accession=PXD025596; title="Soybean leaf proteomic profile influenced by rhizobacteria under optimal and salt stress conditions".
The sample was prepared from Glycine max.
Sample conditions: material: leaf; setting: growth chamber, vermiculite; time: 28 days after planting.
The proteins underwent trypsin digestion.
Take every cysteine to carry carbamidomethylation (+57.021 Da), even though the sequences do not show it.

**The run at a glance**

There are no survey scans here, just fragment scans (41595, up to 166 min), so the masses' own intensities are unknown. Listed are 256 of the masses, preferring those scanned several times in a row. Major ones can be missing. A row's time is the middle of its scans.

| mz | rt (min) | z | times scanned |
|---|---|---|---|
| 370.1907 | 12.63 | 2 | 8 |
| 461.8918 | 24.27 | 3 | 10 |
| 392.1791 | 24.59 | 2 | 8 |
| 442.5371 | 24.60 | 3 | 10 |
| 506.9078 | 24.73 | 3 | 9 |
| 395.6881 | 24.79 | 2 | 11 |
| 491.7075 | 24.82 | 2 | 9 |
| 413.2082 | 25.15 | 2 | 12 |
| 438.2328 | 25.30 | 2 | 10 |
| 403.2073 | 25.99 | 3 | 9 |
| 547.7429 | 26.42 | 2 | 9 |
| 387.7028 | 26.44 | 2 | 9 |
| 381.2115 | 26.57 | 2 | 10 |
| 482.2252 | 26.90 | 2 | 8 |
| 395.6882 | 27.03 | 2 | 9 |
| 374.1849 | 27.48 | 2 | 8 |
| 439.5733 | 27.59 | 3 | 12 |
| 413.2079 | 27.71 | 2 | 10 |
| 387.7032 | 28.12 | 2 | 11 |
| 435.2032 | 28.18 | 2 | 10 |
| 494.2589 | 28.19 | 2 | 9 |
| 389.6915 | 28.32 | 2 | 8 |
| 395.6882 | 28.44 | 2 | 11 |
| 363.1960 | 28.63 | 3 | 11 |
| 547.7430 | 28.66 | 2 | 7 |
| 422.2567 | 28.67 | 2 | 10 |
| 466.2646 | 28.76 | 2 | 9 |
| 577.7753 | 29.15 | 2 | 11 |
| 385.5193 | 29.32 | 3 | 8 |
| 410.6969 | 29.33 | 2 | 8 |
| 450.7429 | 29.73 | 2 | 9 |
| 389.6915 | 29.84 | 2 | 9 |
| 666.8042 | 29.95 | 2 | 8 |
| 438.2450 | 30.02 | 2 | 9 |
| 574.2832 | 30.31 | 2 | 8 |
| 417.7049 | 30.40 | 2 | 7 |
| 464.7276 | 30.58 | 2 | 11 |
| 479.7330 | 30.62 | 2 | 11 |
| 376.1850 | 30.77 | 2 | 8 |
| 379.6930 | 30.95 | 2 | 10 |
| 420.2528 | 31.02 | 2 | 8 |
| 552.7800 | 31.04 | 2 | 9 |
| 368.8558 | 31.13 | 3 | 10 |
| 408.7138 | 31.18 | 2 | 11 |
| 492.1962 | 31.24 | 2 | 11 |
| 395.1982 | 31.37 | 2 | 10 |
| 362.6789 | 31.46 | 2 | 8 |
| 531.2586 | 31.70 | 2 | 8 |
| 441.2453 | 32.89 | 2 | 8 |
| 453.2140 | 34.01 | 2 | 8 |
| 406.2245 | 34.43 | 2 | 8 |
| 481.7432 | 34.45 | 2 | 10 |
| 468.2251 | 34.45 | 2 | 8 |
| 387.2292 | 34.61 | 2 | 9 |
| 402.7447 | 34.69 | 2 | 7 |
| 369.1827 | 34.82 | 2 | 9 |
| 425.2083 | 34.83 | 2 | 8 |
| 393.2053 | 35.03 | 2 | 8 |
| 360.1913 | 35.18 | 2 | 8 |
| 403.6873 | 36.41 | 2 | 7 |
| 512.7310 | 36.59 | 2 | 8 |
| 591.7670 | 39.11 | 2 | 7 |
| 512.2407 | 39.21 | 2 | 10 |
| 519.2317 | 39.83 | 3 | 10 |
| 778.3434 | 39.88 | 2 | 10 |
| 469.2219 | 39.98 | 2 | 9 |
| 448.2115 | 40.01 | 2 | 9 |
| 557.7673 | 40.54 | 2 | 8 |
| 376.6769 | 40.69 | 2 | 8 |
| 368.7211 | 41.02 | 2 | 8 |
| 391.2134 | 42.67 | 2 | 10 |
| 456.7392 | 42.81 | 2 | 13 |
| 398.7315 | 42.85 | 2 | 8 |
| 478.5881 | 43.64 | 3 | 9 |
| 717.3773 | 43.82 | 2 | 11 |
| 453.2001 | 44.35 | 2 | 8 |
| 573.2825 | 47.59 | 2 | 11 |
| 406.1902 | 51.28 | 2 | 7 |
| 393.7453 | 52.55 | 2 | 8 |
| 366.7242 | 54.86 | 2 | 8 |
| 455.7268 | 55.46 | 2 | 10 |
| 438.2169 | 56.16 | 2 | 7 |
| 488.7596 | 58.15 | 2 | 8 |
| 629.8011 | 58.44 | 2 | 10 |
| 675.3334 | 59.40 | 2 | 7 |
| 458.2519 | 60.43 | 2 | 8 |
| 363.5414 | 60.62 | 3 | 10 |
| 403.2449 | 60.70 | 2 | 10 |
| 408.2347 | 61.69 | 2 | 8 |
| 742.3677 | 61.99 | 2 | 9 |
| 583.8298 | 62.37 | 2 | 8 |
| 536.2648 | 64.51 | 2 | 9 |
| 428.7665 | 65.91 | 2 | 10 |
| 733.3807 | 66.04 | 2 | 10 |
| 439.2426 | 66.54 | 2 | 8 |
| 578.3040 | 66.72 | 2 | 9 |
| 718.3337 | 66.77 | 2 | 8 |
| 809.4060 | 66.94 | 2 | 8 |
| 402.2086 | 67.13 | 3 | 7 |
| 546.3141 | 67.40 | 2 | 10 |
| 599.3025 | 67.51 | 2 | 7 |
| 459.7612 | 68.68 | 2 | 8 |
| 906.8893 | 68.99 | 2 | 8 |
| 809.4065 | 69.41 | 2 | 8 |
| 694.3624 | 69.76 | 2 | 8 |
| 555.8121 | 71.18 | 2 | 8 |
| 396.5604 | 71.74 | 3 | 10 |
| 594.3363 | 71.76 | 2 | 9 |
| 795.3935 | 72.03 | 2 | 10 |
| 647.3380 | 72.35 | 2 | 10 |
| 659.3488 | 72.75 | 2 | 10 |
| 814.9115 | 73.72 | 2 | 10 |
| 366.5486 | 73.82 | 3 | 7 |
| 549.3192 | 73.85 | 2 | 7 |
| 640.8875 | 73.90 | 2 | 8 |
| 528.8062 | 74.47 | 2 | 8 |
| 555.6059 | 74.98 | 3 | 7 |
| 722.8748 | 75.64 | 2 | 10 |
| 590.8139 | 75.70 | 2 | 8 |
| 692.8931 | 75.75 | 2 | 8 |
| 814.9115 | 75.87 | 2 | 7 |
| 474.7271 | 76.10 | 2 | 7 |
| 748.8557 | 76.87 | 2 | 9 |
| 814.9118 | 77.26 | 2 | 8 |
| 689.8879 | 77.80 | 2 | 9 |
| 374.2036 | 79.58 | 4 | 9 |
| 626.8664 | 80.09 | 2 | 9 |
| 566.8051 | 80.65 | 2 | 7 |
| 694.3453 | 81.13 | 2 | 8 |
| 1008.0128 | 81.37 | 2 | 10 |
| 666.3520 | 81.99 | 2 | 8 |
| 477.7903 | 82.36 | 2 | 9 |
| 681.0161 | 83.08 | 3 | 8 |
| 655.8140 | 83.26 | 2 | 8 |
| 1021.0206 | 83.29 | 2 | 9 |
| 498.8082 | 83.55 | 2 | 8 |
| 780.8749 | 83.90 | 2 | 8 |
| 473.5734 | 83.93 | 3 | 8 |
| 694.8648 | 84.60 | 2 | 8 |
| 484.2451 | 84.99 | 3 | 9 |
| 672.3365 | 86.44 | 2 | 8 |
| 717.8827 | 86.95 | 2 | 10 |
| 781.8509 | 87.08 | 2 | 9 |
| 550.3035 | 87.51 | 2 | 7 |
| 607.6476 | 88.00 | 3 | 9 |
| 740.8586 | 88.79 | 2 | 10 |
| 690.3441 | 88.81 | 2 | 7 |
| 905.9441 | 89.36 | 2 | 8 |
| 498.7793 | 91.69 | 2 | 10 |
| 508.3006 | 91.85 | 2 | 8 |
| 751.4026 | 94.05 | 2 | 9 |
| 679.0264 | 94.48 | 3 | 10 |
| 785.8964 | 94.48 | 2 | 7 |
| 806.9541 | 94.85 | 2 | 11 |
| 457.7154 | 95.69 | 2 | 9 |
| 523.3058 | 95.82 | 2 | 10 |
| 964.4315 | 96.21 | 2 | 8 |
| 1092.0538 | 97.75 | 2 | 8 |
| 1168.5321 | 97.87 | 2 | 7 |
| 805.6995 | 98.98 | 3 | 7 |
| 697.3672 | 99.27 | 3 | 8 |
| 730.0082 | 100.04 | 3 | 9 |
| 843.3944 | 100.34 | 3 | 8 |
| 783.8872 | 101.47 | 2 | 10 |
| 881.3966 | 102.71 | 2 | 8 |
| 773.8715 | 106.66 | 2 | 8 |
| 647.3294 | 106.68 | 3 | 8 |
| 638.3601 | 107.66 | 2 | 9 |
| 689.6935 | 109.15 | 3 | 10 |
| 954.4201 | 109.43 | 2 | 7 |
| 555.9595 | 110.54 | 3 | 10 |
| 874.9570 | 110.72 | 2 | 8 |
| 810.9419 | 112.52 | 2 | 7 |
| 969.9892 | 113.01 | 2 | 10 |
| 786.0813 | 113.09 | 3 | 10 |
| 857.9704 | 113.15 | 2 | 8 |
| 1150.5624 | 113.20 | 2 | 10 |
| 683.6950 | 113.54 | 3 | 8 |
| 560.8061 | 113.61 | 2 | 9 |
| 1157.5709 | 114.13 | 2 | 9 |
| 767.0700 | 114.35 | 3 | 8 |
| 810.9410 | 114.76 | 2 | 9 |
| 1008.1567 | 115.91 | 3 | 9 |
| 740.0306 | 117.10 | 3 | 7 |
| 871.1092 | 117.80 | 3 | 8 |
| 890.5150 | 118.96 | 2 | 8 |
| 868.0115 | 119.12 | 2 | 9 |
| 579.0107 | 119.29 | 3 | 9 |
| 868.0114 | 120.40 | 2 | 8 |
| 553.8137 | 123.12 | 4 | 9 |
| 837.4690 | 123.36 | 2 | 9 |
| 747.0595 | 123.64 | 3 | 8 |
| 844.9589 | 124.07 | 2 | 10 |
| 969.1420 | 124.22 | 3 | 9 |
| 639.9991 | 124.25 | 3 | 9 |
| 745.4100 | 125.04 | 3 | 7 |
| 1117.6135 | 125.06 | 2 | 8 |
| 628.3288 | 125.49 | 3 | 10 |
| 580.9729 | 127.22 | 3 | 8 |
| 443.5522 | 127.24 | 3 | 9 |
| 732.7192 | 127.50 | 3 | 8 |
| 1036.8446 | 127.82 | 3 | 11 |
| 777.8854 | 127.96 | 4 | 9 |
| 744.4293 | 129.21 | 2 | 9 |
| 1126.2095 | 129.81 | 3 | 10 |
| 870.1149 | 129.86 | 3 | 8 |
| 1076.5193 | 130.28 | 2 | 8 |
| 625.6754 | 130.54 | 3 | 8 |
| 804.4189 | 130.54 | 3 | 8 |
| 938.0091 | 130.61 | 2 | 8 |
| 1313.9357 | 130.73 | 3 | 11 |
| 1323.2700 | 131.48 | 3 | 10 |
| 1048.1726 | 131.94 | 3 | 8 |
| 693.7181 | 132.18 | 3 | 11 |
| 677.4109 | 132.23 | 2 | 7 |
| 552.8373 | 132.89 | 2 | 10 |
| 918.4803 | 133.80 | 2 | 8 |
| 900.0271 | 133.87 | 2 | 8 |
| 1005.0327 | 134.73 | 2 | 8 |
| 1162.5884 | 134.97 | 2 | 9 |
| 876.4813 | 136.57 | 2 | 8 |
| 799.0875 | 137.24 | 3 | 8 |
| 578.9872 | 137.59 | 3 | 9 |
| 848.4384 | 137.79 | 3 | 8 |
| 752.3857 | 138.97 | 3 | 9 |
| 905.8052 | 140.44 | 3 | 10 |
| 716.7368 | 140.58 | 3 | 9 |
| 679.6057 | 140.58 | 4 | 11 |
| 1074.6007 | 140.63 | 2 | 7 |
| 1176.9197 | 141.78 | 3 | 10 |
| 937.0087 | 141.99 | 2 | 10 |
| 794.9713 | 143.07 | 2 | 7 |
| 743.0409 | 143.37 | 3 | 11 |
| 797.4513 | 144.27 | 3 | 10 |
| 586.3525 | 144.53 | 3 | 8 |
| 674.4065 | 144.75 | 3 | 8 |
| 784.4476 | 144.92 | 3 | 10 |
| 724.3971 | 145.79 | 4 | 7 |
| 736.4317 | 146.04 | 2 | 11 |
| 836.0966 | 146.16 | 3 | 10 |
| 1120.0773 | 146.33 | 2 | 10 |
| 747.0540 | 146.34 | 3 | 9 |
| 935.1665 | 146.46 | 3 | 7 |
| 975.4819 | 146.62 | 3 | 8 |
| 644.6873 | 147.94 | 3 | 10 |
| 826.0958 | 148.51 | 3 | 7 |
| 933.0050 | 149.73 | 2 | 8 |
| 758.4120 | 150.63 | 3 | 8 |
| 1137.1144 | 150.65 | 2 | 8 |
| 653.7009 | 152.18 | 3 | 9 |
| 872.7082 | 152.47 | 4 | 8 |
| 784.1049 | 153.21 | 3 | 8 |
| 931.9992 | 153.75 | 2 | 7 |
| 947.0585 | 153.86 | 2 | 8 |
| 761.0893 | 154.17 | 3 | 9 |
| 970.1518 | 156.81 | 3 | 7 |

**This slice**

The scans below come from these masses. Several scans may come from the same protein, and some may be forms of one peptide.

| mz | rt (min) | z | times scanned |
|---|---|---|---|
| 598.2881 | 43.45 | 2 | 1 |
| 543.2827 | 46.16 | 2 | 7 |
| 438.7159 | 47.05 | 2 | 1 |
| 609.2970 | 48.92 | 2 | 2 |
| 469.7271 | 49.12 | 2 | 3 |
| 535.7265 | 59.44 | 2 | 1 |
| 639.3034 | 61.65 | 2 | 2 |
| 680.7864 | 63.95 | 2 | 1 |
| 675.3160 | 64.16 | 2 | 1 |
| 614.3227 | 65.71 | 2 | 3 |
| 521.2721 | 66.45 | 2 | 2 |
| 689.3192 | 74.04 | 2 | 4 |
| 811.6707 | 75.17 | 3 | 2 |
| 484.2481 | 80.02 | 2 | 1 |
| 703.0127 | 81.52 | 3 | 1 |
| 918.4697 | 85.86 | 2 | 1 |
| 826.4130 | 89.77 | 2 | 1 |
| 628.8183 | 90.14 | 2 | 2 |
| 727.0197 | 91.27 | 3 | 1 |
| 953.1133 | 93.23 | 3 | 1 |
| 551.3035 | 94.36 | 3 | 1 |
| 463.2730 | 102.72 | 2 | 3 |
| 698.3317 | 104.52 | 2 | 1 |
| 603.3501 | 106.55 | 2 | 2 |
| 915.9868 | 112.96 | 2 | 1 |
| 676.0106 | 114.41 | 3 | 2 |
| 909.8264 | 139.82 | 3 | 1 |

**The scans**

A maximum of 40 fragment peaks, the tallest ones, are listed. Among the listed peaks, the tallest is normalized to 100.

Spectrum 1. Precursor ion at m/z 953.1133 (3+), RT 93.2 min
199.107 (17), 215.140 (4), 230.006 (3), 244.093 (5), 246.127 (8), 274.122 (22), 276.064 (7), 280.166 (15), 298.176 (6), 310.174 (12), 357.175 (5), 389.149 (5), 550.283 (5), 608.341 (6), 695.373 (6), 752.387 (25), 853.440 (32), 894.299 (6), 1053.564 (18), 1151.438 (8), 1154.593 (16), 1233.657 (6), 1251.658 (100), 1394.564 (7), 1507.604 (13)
Assignments: 310.17 y2, 608.34 y5, 695.37 y6, 752.39 y7, 853.44 y8, 1053.56 y10, 1251.66 y12, 274.12 b2, 389.15 b3, 894.30 b7, 1151.44 b9, 1507.60 b12, 1233.66 y12-H2O, 246.13 a2, 199.11 int PT, 244.09 int EN, 276.06 int CD, 280.17 int VPT-H2O, 298.18 int VPT, 357.18 int LEN
Best candidate: LCDDTCEKELENVPTVTTGSGLQYK
Match probability: 0.99
Also possible: none close

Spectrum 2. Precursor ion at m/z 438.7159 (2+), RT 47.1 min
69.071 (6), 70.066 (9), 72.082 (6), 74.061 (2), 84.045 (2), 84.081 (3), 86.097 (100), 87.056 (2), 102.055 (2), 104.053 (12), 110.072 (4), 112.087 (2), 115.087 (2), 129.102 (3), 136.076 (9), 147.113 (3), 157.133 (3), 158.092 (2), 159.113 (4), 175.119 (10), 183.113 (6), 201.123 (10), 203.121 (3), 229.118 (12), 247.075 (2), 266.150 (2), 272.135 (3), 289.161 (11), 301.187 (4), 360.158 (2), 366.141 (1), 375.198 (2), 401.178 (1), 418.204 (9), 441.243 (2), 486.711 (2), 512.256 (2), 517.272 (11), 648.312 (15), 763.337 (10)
Assignments: 175.12 y1, 289.16 y2, 418.20 y3, 517.27 y4, 648.31 y5, 763.34 y6, 229.12 b2, 360.16 b3, 158.09 y1-NH3, 272.14 y2-NH3, 401.18 y3-NH3, 201.12 a2, 247.08 int DM, 72.08 V immonium, 84.05 E-H2O immonium, 86.10 L/I immonium, 87.06 N immonium, 102.06 E immonium, 104.05 M immonium, 112.09 R-NH3 immonium
Best candidate: IDMVENR
Match probability: 0.99
Also possible: none close

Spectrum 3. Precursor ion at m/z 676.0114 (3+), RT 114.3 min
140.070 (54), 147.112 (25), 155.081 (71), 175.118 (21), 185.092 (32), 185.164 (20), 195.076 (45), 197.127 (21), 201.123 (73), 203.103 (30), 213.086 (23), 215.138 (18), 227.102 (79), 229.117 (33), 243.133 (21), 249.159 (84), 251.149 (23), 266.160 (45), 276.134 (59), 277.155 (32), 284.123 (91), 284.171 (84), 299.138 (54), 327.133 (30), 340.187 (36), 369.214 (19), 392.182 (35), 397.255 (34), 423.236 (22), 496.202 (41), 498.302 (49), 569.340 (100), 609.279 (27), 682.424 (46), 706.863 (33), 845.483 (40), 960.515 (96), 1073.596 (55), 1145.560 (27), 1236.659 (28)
Assignments: 147.11 y1, 284.17 y2, 397.26 y3, 498.30 y4, 569.34 y5, 682.42 y6, 845.48 y7, 960.52 y8, 1073.60 y9, 1236.66 y10, 266.16 y2-H2O, 213.09 b2-H2O, 496.20 b5-H2O, 203.10 a2, 284.12 int GPE, 340.19 int PEL, 392.18 int YID, 423.24 int ATLH
Best candidate: ETGPELYYIDYIATLHK
Match probability: 0.99
Also possible: none close

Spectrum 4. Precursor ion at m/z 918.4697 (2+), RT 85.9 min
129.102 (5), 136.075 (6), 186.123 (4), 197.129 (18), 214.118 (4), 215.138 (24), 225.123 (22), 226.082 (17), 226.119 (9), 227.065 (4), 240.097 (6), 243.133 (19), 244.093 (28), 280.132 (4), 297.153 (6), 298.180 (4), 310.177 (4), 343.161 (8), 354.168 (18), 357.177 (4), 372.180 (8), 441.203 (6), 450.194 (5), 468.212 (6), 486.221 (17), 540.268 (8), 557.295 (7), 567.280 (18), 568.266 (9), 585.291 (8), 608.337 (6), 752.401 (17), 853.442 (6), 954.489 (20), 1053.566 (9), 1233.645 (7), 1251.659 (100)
Against scan 1, this peptide measures about 1021.39 Da lighter. Shared peaks include that scan's y2, y5, y7, y8, y10 and y12. Shifted by that mass: that scan's b12 to 486.22 (b4 here).
Assignments: 310.18 y2, 608.34 y5, 752.40 y7, 853.44 y8, 954.49 y9, 1053.57 y10, 1251.66 y12, 243.13 b2, 372.18 b3, 486.22 b4, 585.29 b5, 129.10 y1-H2O, 1233.65 y12-H2O, 225.12 b2-H2O, 354.17 b3-H2O, 468.21 b4-H2O, 567.28 b5-H2O, 568.27 b5-NH3, 215.14 a2, 557.30 a5, 186.12 int NV-CO, 197.13 int VP, 214.12 int NV, 226.08 int EN-H2O, 244.09 int EN, 298.18 int VPT, 343.16 int ENV, 357.18 int LEN, 136.08 Y immonium
Best candidate: ELENVPTVTTGSGLQYK
Match probability: 0.99
Also possible: none close

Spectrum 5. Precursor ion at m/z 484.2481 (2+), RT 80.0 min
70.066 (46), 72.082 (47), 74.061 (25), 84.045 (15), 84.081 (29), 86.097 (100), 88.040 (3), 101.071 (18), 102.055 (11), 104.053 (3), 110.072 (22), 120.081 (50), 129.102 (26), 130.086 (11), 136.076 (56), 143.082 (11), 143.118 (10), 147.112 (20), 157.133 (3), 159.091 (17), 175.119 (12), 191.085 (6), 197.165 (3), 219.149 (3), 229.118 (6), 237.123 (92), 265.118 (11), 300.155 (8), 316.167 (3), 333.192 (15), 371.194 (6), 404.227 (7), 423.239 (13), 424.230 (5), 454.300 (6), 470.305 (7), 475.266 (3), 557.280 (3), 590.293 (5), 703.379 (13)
Assignments: 147.11 y1, 333.19 y2, 404.23 y3, 475.27 y4, 590.29 y5, 703.38 y6, 265.12 b2, 129.10 y1-H2O, 130.09 y1-NH3, 316.17 y2-NH3, 74.06 a1, 237.12 a2, 143.08 int AA, 229.12 int LD, 300.16 int LDA, 371.19 int LDAA, 84.08 K-NH3 immonium, 86.10 L/I immonium, 88.04 D immonium, 136.08 Y immonium, 159.09 W immonium
Best candidate: TYLDAAWK
Match probability: 0.99
Also possible: none close

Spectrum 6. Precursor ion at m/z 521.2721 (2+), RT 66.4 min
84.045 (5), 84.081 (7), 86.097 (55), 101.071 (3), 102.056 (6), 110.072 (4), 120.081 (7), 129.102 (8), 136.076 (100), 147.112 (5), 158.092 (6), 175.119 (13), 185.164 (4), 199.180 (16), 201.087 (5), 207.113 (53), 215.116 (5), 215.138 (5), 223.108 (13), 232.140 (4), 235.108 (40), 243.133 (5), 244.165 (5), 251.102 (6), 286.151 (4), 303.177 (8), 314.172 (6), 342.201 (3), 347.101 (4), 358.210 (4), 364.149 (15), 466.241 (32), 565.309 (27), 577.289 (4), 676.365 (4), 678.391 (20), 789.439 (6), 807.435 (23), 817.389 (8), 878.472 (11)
Assignments: 175.12 y1, 232.14 y2, 303.18 y3, 466.24 y4, 565.31 y5, 678.39 y6, 807.44 y7, 878.47 y8, 235.11 b2, 364.15 b3, 158.09 y1-NH3, 215.12 y2-NH3, 286.15 y3-NH3, 207.11 a2, 201.09 int AE, 215.14 int EL-CO, 243.13 int EL, 314.17 int AEL, 342.20 int ELV, 84.05 E-H2O immonium, 86.10 L/I immonium, 102.06 E immonium, 136.08 Y immonium
Best candidate: YAELVYAGR
Match probability: 0.99
Also possible: none close

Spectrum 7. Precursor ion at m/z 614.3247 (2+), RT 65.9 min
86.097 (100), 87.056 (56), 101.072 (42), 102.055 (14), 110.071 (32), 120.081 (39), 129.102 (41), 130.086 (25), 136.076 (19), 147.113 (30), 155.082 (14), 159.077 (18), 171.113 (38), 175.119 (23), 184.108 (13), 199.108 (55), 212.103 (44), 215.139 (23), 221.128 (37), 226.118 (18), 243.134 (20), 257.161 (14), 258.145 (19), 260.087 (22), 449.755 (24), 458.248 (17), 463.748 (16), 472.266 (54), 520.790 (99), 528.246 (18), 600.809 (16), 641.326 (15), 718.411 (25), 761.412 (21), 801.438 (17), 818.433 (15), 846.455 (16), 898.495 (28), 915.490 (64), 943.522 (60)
Assignments: 147.11 y1, 761.41 y6, 818.43 y7, 915.49 y8, 458.25 y8++, 199.11 b2, 129.10 y1-H2O, 130.09 y1-NH3, 257.16 y2-H2O, 258.15 y2-NH3, 171.11 a2, 528.25 int PGPEF, 641.33 int PGPEFI, 86.10 L/I immonium, 87.06 N immonium, 101.07 Q immonium, 102.06 E immonium, 120.08 F immonium
Best candidate: TPNPGPEFIQK
Match probability: 0.99
Also possible: none close

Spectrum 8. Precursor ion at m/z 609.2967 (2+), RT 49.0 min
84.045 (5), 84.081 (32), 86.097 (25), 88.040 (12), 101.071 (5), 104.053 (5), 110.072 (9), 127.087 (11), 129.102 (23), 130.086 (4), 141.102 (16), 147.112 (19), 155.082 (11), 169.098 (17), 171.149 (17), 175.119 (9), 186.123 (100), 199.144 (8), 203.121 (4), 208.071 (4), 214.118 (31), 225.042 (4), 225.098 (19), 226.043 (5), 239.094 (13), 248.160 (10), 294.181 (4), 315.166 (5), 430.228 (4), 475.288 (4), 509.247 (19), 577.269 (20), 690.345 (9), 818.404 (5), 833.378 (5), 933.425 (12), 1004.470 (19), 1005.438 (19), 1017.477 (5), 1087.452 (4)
Assignments: 175.12 y1, 577.27 y5, 690.35 y6, 818.40 y7, 933.43 y8, 1004.47 y9, 214.12 b2, 186.12 a2, 84.05 Q-NH3 immonium, 86.10 L/I immonium, 88.04 D immonium, 101.07 Q immonium
Best candidate: NVADQLSSNNR
Match probability: 0.99
Also possible: none close

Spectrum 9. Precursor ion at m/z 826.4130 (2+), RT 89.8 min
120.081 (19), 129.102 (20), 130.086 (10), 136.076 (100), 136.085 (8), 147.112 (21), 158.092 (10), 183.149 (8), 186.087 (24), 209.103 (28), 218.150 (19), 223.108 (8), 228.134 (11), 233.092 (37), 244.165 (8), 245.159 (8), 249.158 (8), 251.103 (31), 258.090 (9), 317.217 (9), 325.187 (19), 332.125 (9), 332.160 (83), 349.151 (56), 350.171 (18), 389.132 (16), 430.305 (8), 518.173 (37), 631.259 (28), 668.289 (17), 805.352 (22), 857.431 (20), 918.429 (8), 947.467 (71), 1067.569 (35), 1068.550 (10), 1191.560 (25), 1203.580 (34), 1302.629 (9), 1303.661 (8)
Assignments: 147.11 y1, 218.15 y2, 317.22 y3, 430.31 y4, 947.47 y8, 1203.58 y11, 1302.63 y12, 251.10 b2, 350.17 b3, 129.10 y1-H2O, 130.09 y1-NH3, 233.09 b2-H2O, 332.16 b3-H2O, 223.11 a2, 228.13 int VGA, 258.09 int PC, 389.13 int PCM, 518.17 int PCME, 631.26 int PCMEI, 136.08 Y immonium
Best candidate: YSVVGAQPCMEIVAK
Match probability: 0.99
Also possible: none close

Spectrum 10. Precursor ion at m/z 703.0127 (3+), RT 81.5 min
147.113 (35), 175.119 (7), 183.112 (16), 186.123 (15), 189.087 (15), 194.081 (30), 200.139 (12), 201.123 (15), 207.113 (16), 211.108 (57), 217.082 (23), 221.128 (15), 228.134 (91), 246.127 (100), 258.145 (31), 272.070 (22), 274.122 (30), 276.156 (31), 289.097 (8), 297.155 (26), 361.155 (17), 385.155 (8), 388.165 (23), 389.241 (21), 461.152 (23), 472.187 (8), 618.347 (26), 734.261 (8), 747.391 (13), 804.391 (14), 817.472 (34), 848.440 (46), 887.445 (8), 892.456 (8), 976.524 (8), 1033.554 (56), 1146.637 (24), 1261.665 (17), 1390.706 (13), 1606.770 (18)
Assignments: 147.11 y1, 276.16 y2, 389.24 y3, 618.35 y5, 747.39 y6, 848.44 y7, 976.52 y8, 1033.55 y9, 1146.64 y10, 1261.67 y11, 1390.71 y12, 1606.77 y14, 228.13 b2, 388.17 b3, 258.15 y2-H2O, 211.11 b2-NH3, 200.14 a2, 183.11 int LS-H2O, 186.12 int GK, 189.09 int SE-CO, 201.12 int LS, 217.08 int SE, 246.13 int CL-CO, 274.12 int CL, 289.10 int QC, 361.16 int CLS, 461.15 int SEED
Best candidate: VQCLSEEDLGKTETQLEK
Match probability: 0.99
Also possible: none close

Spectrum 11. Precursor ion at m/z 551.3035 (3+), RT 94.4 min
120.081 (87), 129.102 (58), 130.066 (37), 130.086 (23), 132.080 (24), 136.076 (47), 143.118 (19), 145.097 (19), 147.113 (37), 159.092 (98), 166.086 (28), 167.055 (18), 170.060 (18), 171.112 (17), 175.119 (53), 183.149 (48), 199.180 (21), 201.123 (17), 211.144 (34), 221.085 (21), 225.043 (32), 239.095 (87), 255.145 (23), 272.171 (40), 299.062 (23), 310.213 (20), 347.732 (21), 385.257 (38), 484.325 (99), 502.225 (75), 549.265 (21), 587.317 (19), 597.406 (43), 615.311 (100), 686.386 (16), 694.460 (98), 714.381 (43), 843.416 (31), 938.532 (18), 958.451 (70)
Assignments: 175.12 y1, 272.17 y2, 385.26 y3, 484.33 y4, 597.41 y5, 694.46 y6, 347.73 y6++, 938.53 y8, 502.23 b4, 615.31 b5, 714.38 b6, 843.42 b7, 958.45 b8, 255.15 y2-NH3, 587.32 a5, 686.39 a6, 183.15 int PL-CO, 211.14 int PL, 310.21 int PLV
Best candidate: RSEEIVEDPLVIPR
Match probability: 0.99
Also possible: none close

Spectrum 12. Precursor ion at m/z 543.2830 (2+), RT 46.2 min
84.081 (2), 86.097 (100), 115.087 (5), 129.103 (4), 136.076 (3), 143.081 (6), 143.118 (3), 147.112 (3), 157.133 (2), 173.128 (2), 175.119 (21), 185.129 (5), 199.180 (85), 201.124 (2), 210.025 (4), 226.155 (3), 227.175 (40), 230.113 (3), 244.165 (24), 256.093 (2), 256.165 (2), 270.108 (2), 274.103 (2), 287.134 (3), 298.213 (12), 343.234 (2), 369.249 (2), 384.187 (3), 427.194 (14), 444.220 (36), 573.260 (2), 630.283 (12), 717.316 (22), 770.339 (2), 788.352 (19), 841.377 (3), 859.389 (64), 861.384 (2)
Assignments: 175.12 y1, 444.22 y4, 573.26 y5, 287.13 y5++, 630.28 y6, 717.32 y7, 788.35 y8, 859.39 y9, 227.18 b2, 298.21 b3, 369.25 b4, 427.19 y4-NH3, 770.34 y8-H2O, 841.38 y9-H2O, 199.18 a2, 115.09 int AA-CO, 143.08 int AA, 157.13 int IA-CO, 185.13 int IA, 230.11 int AAS, 256.09 int SGE-H2O, 256.17 int IAA, 270.11 int PGD, 274.10 int SGE, 86.10 L/I immonium
Best candidate: LIAASGEPGDR
Match probability: 0.99
Also possible: none close

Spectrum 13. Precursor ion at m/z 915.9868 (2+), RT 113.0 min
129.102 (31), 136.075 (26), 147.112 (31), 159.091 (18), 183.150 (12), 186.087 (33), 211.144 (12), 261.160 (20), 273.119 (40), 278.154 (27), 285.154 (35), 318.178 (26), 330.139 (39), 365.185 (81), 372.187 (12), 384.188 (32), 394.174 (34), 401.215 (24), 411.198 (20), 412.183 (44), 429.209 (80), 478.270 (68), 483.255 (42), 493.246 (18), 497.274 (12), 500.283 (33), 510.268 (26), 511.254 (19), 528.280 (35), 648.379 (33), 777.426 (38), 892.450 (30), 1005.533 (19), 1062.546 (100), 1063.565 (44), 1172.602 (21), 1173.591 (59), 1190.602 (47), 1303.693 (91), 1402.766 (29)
Assignments: 147.11 y1, 278.15 y2, 365.19 y3, 478.27 y4, 648.38 y6, 777.43 y7, 892.45 y8, 1005.53 y9, 1062.55 y10, 1190.60 y11, 1303.69 y12, 1402.77 y13, 429.21 b5, 528.28 b6, 1172.60 y11-H2O, 1173.59 y11-NH3, 411.20 b5-H2O, 412.18 b5-NH3, 510.27 b6-H2O, 511.25 b6-NH3, 129.10 a2, 401.22 a5, 500.28 a6, 186.09 int GQ, 273.12 int SGQ, 285.15 int GQV, 330.14 int GSGQ, 372.19 int SGQV
Best candidate: VGSGQVIQGLDEGILSMK
Match probability: 0.99
Also possible: none close

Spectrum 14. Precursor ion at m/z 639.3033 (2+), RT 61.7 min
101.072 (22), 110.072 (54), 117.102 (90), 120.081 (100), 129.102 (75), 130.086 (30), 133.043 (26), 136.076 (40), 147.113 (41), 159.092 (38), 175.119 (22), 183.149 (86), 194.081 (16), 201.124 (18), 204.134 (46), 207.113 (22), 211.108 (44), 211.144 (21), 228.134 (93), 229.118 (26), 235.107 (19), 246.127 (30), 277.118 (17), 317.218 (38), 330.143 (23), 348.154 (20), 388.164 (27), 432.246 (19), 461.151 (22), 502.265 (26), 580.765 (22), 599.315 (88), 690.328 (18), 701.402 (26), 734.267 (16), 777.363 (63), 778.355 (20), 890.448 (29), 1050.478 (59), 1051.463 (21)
Compared with scan 10, this peptide measures about 829.42 Da lighter. The peaks in common include scan 10's b2, b3 and y1. Moved by the same mass: scan 10's y9 to 204.13 (y2 here), y10 to 317.22 (y3 here), y11 to 432.25 (y4 here), y14 to 777.36 (y7 here).
Assignments: 147.11 y1, 204.13 y2, 317.22 y3, 432.25 y4, 690.33 y6, 777.36 y7, 890.45 y8, 1050.48 y9, 228.13 b2, 388.16 b3, 129.10 y1-H2O, 130.09 y1-NH3, 580.77 y10-H2O++, 211.11 b2-NH3, 461.15 int SEED, 101.07 Q immonium, 133.04 C(cam) immonium
Best candidate: VQCLSEEDLGK
Match probability: 0.99
Also possible: none close

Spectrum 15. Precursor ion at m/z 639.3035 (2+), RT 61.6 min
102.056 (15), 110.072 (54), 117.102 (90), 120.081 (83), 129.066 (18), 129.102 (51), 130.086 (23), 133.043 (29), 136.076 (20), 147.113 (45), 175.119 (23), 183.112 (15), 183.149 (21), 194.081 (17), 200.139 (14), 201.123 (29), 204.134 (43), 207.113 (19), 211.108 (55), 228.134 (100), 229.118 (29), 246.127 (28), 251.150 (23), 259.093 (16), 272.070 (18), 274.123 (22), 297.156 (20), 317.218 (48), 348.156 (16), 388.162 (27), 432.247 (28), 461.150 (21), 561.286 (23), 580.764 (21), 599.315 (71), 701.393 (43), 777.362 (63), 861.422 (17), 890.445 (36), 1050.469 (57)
Same precursor as scan 14 and at about the same time. Recurring here: that scan's b3, y1, y2, y3, y4, y7, y8 and y9.
Assignments: 147.11 y1, 204.13 y2, 317.22 y3, 432.25 y4, 561.29 y5, 777.36 y7, 890.45 y8, 1050.47 y9, 228.13 b2, 388.16 b3, 129.10 y1-H2O, 130.09 y1-NH3, 580.76 y10-H2O++, 211.11 b2-NH3, 200.14 a2, 183.11 int LS-H2O, 201.12 int LS, 229.12 int DL, 246.13 int CL-CO, 259.09 int EE, 274.12 int CL, 461.15 int SEED, 102.06 E immonium, 133.04 C(cam) immonium
Best candidate: VQCLSEEDLGK
Match probability: 0.99
Also possible: none close

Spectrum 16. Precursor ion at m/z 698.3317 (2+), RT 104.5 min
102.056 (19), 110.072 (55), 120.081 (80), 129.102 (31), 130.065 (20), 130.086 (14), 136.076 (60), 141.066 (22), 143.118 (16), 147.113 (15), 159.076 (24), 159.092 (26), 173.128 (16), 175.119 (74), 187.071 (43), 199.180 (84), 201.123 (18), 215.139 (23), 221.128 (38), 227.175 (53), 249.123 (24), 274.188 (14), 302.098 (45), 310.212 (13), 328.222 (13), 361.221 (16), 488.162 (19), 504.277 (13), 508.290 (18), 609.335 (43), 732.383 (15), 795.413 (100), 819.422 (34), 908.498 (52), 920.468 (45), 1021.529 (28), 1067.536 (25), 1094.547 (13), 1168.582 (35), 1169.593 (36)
Assignments: 175.12 y1, 274.19 y2, 361.22 y3, 508.29 y4, 609.34 y5, 795.41 y6, 908.50 y7, 187.07 b2, 302.10 b3, 488.16 b5, 159.08 a2, 221.13 int TF-CO, 249.12 int TF, 102.06 E immonium, 120.08 F immonium, 159.09 W immonium
Best candidate: ADDGEIWTFSVR
Match probability: 0.99
Also possible: none close

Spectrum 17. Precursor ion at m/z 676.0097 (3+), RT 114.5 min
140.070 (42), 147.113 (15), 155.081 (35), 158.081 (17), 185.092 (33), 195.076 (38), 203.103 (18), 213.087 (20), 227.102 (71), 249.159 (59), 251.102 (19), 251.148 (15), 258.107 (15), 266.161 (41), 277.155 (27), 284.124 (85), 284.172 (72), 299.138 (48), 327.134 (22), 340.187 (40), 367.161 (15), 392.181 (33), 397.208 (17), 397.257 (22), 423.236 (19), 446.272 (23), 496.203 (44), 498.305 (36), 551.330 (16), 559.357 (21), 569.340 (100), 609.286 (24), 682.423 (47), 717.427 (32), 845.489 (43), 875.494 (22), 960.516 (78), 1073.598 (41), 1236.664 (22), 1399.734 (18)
Same precursor as scan 3 and at about the same time. Recurring here: scan 3's y3, y4, y5, y6, y7, y8, y9 and y10.
Assignments: 147.11 y1, 284.17 y2, 397.26 y3, 498.31 y4, 569.34 y5, 682.42 y6, 845.49 y7, 960.52 y8, 1073.60 y9, 1236.66 y10, 1399.73 y11, 266.16 y2-H2O, 551.33 y5-H2O, 213.09 b2-H2O, 367.16 b4-H2O, 496.20 b5-H2O, 609.29 b6-H2O, 203.10 a2, 155.08 int GP, 227.10 int PE, 249.16 int LY-CO, 251.15 int LH, 277.16 int LY, 284.12 int GPE, 299.14 int YY-CO, 327.13 int YY, 340.19 int PEL, 392.18 int YID, 397.21 int GPEL, 423.24 int ATLH
Best candidate: ETGPELYYIDYIATLHK
Match probability: 0.99
Also possible: none close

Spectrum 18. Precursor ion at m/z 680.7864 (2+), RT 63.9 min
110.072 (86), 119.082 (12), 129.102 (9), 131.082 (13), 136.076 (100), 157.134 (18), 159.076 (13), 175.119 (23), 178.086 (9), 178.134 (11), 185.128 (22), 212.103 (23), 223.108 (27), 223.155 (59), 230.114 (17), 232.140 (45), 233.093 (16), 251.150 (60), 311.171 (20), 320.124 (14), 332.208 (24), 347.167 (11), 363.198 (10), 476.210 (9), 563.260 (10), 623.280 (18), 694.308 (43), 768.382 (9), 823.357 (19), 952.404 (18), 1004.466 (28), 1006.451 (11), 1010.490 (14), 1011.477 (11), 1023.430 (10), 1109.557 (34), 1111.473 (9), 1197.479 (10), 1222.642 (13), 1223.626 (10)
Assignments: 175.12 y1, 232.14 y2, 347.17 y3, 476.21 y4, 623.28 y5, 694.31 y6, 823.36 y7, 952.40 y8, 1023.43 y9, 233.09 b2-H2O, 320.12 b3-H2O, 223.11 a2, 136.08 Y immonium
Best candidate: YSSAEEAFEDGR
Match probability: 0.99
Also possible: none close
Probably mixed in: HLVNQYLESTR/2 at m/z 680.35, with 251.15 b2, 363.20 y3, 1010.49 y8, 1109.56 y9, 1222.64 y10

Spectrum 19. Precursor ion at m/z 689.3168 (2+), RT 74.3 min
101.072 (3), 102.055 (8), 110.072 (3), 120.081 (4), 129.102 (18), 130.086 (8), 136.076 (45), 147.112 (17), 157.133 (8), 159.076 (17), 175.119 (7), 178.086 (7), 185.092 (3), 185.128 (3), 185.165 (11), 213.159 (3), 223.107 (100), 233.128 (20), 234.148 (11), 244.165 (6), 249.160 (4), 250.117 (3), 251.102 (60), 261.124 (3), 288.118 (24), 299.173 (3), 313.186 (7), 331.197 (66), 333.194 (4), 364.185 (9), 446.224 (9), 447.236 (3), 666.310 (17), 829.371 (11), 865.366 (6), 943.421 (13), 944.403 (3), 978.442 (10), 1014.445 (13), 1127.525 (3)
Assignments: 147.11 y1, 234.15 y2, 331.20 y3, 446.22 y4, 666.31 y6, 829.37 y7, 943.42 y8, 1014.45 y9, 1127.53 y10, 251.10 b2, 364.19 b3, 129.10 y1-H2O, 130.09 y1-NH3, 313.19 y3-H2O, 223.11 a2, 157.13 int LA-CO, 185.09 int PS, 185.13 int LA, 299.17 int LAN, 136.08 Y immonium
Best candidate: SYLANYGYDPSK
Match probability: 0.99
Also possible: none close

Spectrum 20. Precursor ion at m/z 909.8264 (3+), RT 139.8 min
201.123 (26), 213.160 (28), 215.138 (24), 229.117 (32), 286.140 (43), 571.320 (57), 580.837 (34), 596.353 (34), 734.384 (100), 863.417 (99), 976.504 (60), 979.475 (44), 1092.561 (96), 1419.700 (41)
Assignments: 571.32 y5, 734.38 y6, 863.42 y7, 976.50 y8, 1419.70 y12-NH3, 580.84 b11-H2O++, 213.16 int VI
Best candidate: QLNKPVIVASQLLESMIEYPTPTR
Match probability: 0.60
Also possible: none close

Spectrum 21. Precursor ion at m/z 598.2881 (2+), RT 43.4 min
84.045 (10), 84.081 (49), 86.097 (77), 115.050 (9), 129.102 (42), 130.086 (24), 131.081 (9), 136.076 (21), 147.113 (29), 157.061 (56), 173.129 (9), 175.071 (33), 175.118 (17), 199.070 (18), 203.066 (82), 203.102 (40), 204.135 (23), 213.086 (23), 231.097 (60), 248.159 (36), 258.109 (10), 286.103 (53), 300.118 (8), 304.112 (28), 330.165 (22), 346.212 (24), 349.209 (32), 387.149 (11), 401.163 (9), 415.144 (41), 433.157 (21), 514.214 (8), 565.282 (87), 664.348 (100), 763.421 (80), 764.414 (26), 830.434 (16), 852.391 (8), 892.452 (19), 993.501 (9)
Assignments: 147.11 y1, 248.16 y2, 349.21 y3, 565.28 y5, 664.35 y6, 763.42 y7, 892.45 y8, 993.50 y9, 203.07 b2, 304.11 b3, 433.16 b4, 129.10 y1-H2O, 130.09 y1-NH3, 286.10 b3-H2O, 415.14 b4-H2O, 514.21 b5-H2O, 175.07 a2, 203.10 int TT, 213.09 int TE-H2O, 231.10 int TE, 330.17 int TEV, 84.05 E-H2O immonium, 84.08 K-NH3 immonium
Best candidate: SDTEVVSETTK
Match probability: 0.99
Also possible: none close

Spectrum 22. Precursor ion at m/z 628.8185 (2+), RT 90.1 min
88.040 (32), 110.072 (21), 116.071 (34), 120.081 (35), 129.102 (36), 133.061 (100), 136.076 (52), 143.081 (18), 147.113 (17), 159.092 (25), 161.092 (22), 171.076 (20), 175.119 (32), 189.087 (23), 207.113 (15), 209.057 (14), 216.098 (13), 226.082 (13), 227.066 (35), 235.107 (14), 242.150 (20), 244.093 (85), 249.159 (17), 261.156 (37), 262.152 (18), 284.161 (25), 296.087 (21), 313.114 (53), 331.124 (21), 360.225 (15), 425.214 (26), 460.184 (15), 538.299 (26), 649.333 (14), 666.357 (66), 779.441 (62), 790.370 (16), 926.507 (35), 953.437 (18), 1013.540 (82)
Assignments: 175.12 y1, 262.15 y2, 425.21 y3, 538.30 y4, 666.36 y5, 779.44 y6, 926.51 y7, 1013.54 y8, 244.09 b2, 331.12 b3, 649.33 y5-NH3, 226.08 b2-H2O, 227.07 b2-NH3, 313.11 b3-H2O, 460.18 b4-H2O, 88.04 a1, 216.10 a2, 207.11 int SF-CO, 235.11 int SF, 242.15 int IQ, 120.08 F immonium, 136.08 Y immonium
Best candidate: DQSFIQIYSR
Match probability: 0.99
Also possible: none close

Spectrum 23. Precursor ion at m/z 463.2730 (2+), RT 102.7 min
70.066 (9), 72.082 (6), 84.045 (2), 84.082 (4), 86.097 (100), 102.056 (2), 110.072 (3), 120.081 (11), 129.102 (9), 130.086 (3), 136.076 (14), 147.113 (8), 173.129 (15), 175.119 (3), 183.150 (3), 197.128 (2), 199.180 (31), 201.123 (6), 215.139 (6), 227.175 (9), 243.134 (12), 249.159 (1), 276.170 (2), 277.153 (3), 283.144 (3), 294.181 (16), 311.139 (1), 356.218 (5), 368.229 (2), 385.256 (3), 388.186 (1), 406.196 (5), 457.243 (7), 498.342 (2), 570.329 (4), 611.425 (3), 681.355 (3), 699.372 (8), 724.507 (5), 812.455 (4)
Assignments: 147.11 y1, 294.18 y2, 457.24 y3, 570.33 y4, 699.37 y5, 812.46 y6, 227.18 b2, 356.22 b3, 129.10 y1-H2O, 130.09 y1-NH3, 276.17 y2-H2O, 277.15 y2-NH3, 681.36 y5-H2O, 199.18 a2, 215.14 int LE-CO, 243.13 int LE, 283.14 int YF-CO, 311.14 int YF, 388.19 int ELY-H2O, 406.20 int ELY, 84.05 E-H2O immonium, 84.08 K-NH3 immonium, 86.10 L/I immonium, 102.06 E immonium, 120.08 F immonium, 136.08 Y immonium
Best candidate: LLELYFK
Match probability: 0.99
Also possible: none close

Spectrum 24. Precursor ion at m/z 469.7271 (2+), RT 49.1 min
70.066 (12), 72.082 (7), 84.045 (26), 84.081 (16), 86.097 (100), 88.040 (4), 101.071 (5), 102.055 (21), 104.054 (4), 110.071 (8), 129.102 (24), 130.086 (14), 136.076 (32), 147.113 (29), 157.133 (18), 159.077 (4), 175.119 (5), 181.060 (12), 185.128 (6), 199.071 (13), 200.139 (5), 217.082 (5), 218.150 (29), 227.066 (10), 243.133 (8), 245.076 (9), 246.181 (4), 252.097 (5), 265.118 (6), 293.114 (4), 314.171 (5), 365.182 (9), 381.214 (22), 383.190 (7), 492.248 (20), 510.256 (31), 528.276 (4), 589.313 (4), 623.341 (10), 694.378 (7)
Assignments: 147.11 y1, 218.15 y2, 381.21 y3, 510.26 y4, 623.34 y5, 694.38 y6, 245.08 b2, 129.10 y1-H2O, 130.09 y1-NH3, 200.14 y2-H2O, 492.25 y4-H2O, 227.07 b2-H2O, 102.06 a1, 217.08 a2, 157.13 int AI-CO, 185.13 int AI, 243.13 int IE, 265.12 int EY-CO, 293.11 int EY, 314.17 int AIE, 84.05 E-H2O immonium, 84.08 K-NH3 immonium, 86.10 L/I immonium, 88.04 D immonium, 136.08 Y immonium
Best candidate: EDAIEYAK
Match probability: 0.99
Also possible: none close

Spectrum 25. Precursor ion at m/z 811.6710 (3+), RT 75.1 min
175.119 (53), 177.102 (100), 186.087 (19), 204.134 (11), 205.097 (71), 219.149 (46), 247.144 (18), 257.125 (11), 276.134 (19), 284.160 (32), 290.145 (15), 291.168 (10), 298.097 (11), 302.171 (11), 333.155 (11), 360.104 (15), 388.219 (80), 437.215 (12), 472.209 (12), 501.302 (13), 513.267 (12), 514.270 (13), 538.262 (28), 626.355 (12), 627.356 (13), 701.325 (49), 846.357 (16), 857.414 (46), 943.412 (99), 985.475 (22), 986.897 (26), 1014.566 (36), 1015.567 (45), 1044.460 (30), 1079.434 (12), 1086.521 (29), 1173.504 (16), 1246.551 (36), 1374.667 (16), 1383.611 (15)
Assignments: 175.12 y1, 290.15 y2, 437.22 y3, 538.26 y4, 701.33 y5, 857.41 y7, 985.48 y8, 1086.52 y9, 1246.55 y10, 1383.61 y11, 986.90 y16++, 1079.43 y18++, 205.10 b2, 276.13 b3, 333.16 b4, 177.10 a2, 186.09 int GQ, 257.13 int AGQ, 298.10 int CH
Best candidate: GFAGQGQEDCHCTQGVYTFDR
Match probability: 0.99
Also possible: none close

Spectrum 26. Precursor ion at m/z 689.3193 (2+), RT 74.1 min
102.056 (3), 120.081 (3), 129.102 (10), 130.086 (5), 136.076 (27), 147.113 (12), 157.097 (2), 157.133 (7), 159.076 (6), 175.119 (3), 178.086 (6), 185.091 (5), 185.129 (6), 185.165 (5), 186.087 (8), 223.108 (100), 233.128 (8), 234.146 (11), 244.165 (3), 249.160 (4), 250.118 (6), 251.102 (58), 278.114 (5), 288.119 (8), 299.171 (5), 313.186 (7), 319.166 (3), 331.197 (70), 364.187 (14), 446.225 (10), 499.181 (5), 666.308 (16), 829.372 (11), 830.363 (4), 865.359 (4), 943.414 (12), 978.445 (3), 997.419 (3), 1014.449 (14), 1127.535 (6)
The same precursor as scan 19 and at about the same time. Recurring here: scan 19's y2, y3, y4, y6, y7, y8, y9 and y10.
Assignments: 147.11 y1, 234.15 y2, 331.20 y3, 446.23 y4, 666.31 y6, 829.37 y7, 943.41 y8, 1014.45 y9, 1127.54 y10, 251.10 b2, 364.19 b3, 129.10 y1-H2O, 130.09 y1-NH3, 313.19 y3-H2O, 997.42 y9-NH3, 223.11 a2, 157.10 int PS-CO, 157.13 int LA-CO, 185.09 int PS, 185.13 int LA, 186.09 int AN, 250.12 int NY-CO, 278.11 int NY, 299.17 int LAN, 499.18 int YGYD, 136.08 Y immonium
Best candidate: SYLANYGYDPSK
Match probability: 0.99
Also possible: none close

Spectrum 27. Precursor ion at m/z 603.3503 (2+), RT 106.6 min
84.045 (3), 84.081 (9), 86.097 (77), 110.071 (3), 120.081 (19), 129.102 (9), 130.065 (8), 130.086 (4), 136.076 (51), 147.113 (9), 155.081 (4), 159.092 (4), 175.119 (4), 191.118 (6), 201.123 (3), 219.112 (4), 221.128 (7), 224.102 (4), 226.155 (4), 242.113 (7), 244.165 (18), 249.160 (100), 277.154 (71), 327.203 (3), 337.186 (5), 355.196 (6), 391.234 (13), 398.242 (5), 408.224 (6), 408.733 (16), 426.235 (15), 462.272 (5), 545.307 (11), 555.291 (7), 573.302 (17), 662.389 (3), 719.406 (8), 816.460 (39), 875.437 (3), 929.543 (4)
Assignments: 147.11 y1, 244.17 y2, 391.23 y3, 462.27 y4, 662.39 y6, 719.41 y7, 816.46 y8, 408.73 y8++, 929.54 y9, 277.15 b2, 129.10 y1-H2O, 130.09 y1-NH3, 226.16 y2-H2O, 249.16 a2, 155.08 int PG, 191.12 int AF-CO, 201.12 int SL, 219.11 int AF, 224.10 int PGS-H2O, 242.11 int PGS, 355.20 int IPGS, 426.24 int PGSLA, 573.30 int PGSLAF, 84.08 K-NH3 immonium, 86.10 L/I immonium, 120.08 F immonium, 136.08 Y immonium
Best candidate: LYIPGSLAFPK
Match probability: 0.99
Also possible: none close

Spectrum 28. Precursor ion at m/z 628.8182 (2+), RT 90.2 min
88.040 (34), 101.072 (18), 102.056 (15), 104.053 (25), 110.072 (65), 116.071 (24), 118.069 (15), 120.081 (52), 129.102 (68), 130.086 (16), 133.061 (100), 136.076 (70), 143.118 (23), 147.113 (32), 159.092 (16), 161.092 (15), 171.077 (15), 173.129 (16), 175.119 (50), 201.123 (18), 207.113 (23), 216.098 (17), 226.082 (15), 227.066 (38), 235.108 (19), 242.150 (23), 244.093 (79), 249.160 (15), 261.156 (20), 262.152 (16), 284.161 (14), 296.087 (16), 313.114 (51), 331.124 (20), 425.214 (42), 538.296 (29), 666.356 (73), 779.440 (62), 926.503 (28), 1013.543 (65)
Same precursor as scan 22 and at about the same time. The peaks in common include that scan's y1, y2, y3, y4, y5, y6, y7 and y8.
Assignments: 175.12 y1, 262.15 y2, 425.21 y3, 538.30 y4, 666.36 y5, 779.44 y6, 926.50 y7, 1013.54 y8, 244.09 b2, 331.12 b3, 226.08 b2-H2O, 227.07 b2-NH3, 313.11 b3-H2O, 88.04 a1, 216.10 a2, 207.11 int SF-CO, 235.11 int SF, 242.15 int IQ, 101.07 Q immonium, 120.08 F immonium, 136.08 Y immonium
Best candidate: DQSFIQIYSR
Match probability: 0.99
Also possible: none close

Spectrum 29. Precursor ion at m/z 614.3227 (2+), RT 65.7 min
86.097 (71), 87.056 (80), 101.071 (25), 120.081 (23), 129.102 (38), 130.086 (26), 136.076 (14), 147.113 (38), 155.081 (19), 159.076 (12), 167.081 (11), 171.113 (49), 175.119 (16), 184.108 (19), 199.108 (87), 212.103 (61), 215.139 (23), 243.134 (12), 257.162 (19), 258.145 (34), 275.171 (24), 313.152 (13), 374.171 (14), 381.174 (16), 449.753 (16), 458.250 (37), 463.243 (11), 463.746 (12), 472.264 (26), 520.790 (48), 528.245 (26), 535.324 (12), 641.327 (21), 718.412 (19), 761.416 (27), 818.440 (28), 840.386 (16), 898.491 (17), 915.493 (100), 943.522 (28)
The same precursor as scan 7 and at about the same time. Recurring here: scan 7's b2, y1, y6, y7, y8 and y8++.
Assignments: 147.11 y1, 275.17 y2, 535.32 y4, 761.42 y6, 818.44 y7, 915.49 y8, 458.25 y8++, 199.11 b2, 313.15 b3, 840.39 b8, 129.10 y1-H2O, 130.09 y1-NH3, 257.16 y2-H2O, 258.15 y2-NH3, 171.11 a2, 155.08 int PG, 184.11 int PN-CO, 212.10 int PN, 374.17 int PEF, 381.17 int PGPE, 528.25 int PGPEF, 641.33 int PGPEFI, 86.10 L/I immonium, 87.06 N immonium, 101.07 Q immonium, 120.08 F immonium
Best candidate: TPNPGPEFIQK
Match probability: 0.99
Also possible: none close

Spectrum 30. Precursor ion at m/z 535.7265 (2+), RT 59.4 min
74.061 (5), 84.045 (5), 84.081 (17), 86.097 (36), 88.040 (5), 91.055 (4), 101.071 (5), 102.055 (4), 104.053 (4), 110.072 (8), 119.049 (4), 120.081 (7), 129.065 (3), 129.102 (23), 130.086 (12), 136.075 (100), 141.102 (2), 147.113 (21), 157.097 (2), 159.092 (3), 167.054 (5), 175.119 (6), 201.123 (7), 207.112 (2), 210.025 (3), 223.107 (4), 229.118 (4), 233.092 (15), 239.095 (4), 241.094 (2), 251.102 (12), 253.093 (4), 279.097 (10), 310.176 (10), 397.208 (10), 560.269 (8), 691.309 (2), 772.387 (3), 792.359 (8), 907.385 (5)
Assignments: 147.11 y1, 310.18 y2, 397.21 y3, 560.27 y4, 691.31 y5, 792.36 y6, 907.39 y7, 279.10 b2, 129.10 y1-H2O, 130.09 y1-NH3, 251.10 a2, 74.06 T immonium, 84.08 K-NH3 immonium, 88.04 D immonium, 104.05 M immonium, 136.08 Y immonium
Best candidate: YDTMYSYK
Match probability: 0.99
Also possible: none close

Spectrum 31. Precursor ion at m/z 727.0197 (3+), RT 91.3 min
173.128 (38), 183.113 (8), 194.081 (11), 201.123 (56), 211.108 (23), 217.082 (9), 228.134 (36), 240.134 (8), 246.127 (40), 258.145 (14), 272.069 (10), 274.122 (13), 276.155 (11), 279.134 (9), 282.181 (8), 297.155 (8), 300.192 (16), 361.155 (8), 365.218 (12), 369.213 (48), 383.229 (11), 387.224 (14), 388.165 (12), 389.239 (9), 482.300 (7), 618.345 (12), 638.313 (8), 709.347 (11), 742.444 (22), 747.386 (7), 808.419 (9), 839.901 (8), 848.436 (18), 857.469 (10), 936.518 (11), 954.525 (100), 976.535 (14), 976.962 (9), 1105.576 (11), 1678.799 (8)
Assignments: 276.16 y2, 389.24 y3, 618.35 y5, 747.39 y6, 848.44 y7, 976.54 y8, 1105.58 y9, 1678.80 y14, 839.90 y14++, 228.13 b2, 388.17 b3, 258.15 y2-H2O, 211.11 b2-NH3, 361.16 int CLS
Best candidate: VQCLSEEDLEKTETQLEK
Match probability: 0.99
Also possible: none close

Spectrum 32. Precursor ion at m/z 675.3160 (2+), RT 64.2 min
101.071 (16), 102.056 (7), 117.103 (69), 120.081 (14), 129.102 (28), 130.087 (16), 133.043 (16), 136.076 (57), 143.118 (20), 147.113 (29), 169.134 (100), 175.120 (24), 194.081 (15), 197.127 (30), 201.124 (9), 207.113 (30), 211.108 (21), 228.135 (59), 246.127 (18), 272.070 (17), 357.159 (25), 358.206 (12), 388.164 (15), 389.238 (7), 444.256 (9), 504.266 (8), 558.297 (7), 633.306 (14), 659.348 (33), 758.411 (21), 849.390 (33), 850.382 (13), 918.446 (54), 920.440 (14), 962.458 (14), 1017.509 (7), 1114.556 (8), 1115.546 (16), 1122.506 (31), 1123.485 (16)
Relative to scan 31, this peptide measures about 829.42 Da lighter. Shared peaks include scan 31's b2, b3 and y3. Shifted by that mass: that scan's y8 to 147.11 (y1 here), y14 to 849.39 (y7 here).
Assignments: 147.11 y1, 389.24 y3, 504.27 y4, 633.31 y5, 849.39 y7, 962.46 y8, 1122.51 y9, 228.14 b2, 388.16 b3, 129.10 y1-H2O, 130.09 y1-NH3, 211.11 b2-NH3, 101.07 Q immonium, 102.06 E immonium, 133.04 C(cam) immonium
Best candidate: VQCLSEEDLEK
Match probability: 0.99
Also possible: none close
Probably mixed in: YAPVCVTNPTAR/2 at m/z 674.84, with 175.12 y1, 444.26 y4, 558.30 y5, 659.35 y6, 758.41 y7, 918.45 y8, 1017.51 y9

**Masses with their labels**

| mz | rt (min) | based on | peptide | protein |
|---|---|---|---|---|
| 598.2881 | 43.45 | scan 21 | SDTEVVSETTK | a variant or close relative of argininosuccinate synthase (I1MUN6) |
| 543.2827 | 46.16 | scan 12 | LIAASGEPGDR | Proteasome subunit beta (C6SW24) |
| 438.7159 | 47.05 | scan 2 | IDMVENR | argininosuccinate synthase (I1MUN6) |
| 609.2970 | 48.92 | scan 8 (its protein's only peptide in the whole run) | NVADQLSSNNR | Uncharacterized protein (I1JAJ4) (rests on one peptide) |
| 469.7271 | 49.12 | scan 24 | EDAIEYAK | argininosuccinate synthase (I1MUN6) |
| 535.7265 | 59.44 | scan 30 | YDTMYSYK | anthranilate synthase (I1NF54) |
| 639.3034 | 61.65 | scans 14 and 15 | VQCLSEEDLGK | a variant or close relative of Lipocalin/cytosolic fatty-acid binding domain-containing protein (I1M6U4) |
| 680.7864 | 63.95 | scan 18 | YSSAEEAFEDGR | anthranilate synthase (I1NF54) |
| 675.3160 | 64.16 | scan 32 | VQCLSEEDLEK | Lipocalin/cytosolic fatty-acid binding domain-containing protein (I1M6U4) |
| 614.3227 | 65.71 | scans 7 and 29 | TPNPGPEFIQK | Lipocalin/cytosolic fatty-acid binding domain-containing protein (I1M6U4) |
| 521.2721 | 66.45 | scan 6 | YAELVYAGR | argininosuccinate synthase (I1MUN6) |
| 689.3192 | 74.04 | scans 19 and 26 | SYLANYGYDPSK | Lipocalin/cytosolic fatty-acid binding domain-containing protein (I1M6U4) |
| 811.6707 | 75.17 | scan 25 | GFAGQGQEDCHCTQGVYTFDR | Lipocalin/cytosolic fatty-acid binding domain-containing protein (I1M6U4) |
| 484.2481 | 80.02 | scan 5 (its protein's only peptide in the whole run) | TYLDAAWK | Myb-like domain-containing protein (K7KL53) (rests on one peptide) |
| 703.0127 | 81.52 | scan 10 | VQCLSEEDLGKTETQLEK | a variant or close relative of Lipocalin/cytosolic fatty-acid binding domain-containing protein (I1M6U4) |
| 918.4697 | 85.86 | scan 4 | ELENVPTVTTGSGLQYK | peptidylprolyl isomerase (I1LQB0) |
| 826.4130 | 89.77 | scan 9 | YSVVGAQPCMEIVAK | anthranilate synthase (I1NF54) |
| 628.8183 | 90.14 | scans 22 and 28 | DQSFIQIYSR | Lipocalin/cytosolic fatty-acid binding domain-containing protein (I1M6U4) |
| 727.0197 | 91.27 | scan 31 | VQCLSEEDLEKTETQLEK | Lipocalin/cytosolic fatty-acid binding domain-containing protein (I1M6U4) |
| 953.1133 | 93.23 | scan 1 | LCDDTCEKELENVPTVTTGSGLQYK | peptidylprolyl isomerase (I1LQB0) |
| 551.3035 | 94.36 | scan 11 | RSEEIVEDPLVIPR | anthranilate synthase (I1NF54) |
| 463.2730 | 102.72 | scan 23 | LLELYFK | Lipocalin/cytosolic fatty-acid binding domain-containing protein (I1M6U4) |
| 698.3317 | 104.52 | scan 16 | ADDGEIWTFSVR | Pyruvate kinase (K7LK37) |
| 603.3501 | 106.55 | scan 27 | LYIPGSLAFPK | peptidylprolyl isomerase (I1LQB0) |
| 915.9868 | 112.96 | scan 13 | VGSGQVIQGLDEGILSMK | peptidylprolyl isomerase (I1LQB0) |
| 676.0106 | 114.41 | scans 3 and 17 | ETGPELYYIDYIATLHK | Proteasome subunit beta (C6SW24) |
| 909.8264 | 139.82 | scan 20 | QLNKPVIVASQLLESMIEYPTPTR (uncertain) | Pyruvate kinase (K7LK37), if the peptide is right |

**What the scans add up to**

- Scans 1, 4, 13 and 27: 4 peptides of peptidylprolyl isomerase (LOC100784939, I1LQB0). These scans cover residues 96-120, 164-181 and 188-198 of its 232 residues.
- Scans 2, 6, 21 and 24: 4 peptides of argininosuccinate synthase (LOC100816038, I1MUN6) or of its close relatives.
- Scans 3, 12 and 17: 2 peptides of Proteasome subunit beta (LOC100499738, C6SW24). These scans cover residues 43-53 and 109-125 of its 204 residues.
- Scans 7, 10, 14, 15, 19, 22, 23, 25, 26, 28, 29, 31 and 32: 9 peptides of Lipocalin/cytosolic fatty-acid binding domain-containing protein (LOC100814557, I1M6U4) or of its close relatives.
- Scans 9, 11, 18 and 30: 4 peptides of anthranilate synthase (LOC100783691, I1NF54). These scans cover residues 102-116, 130-143, 226-237 and 508-515 of its 567 residues.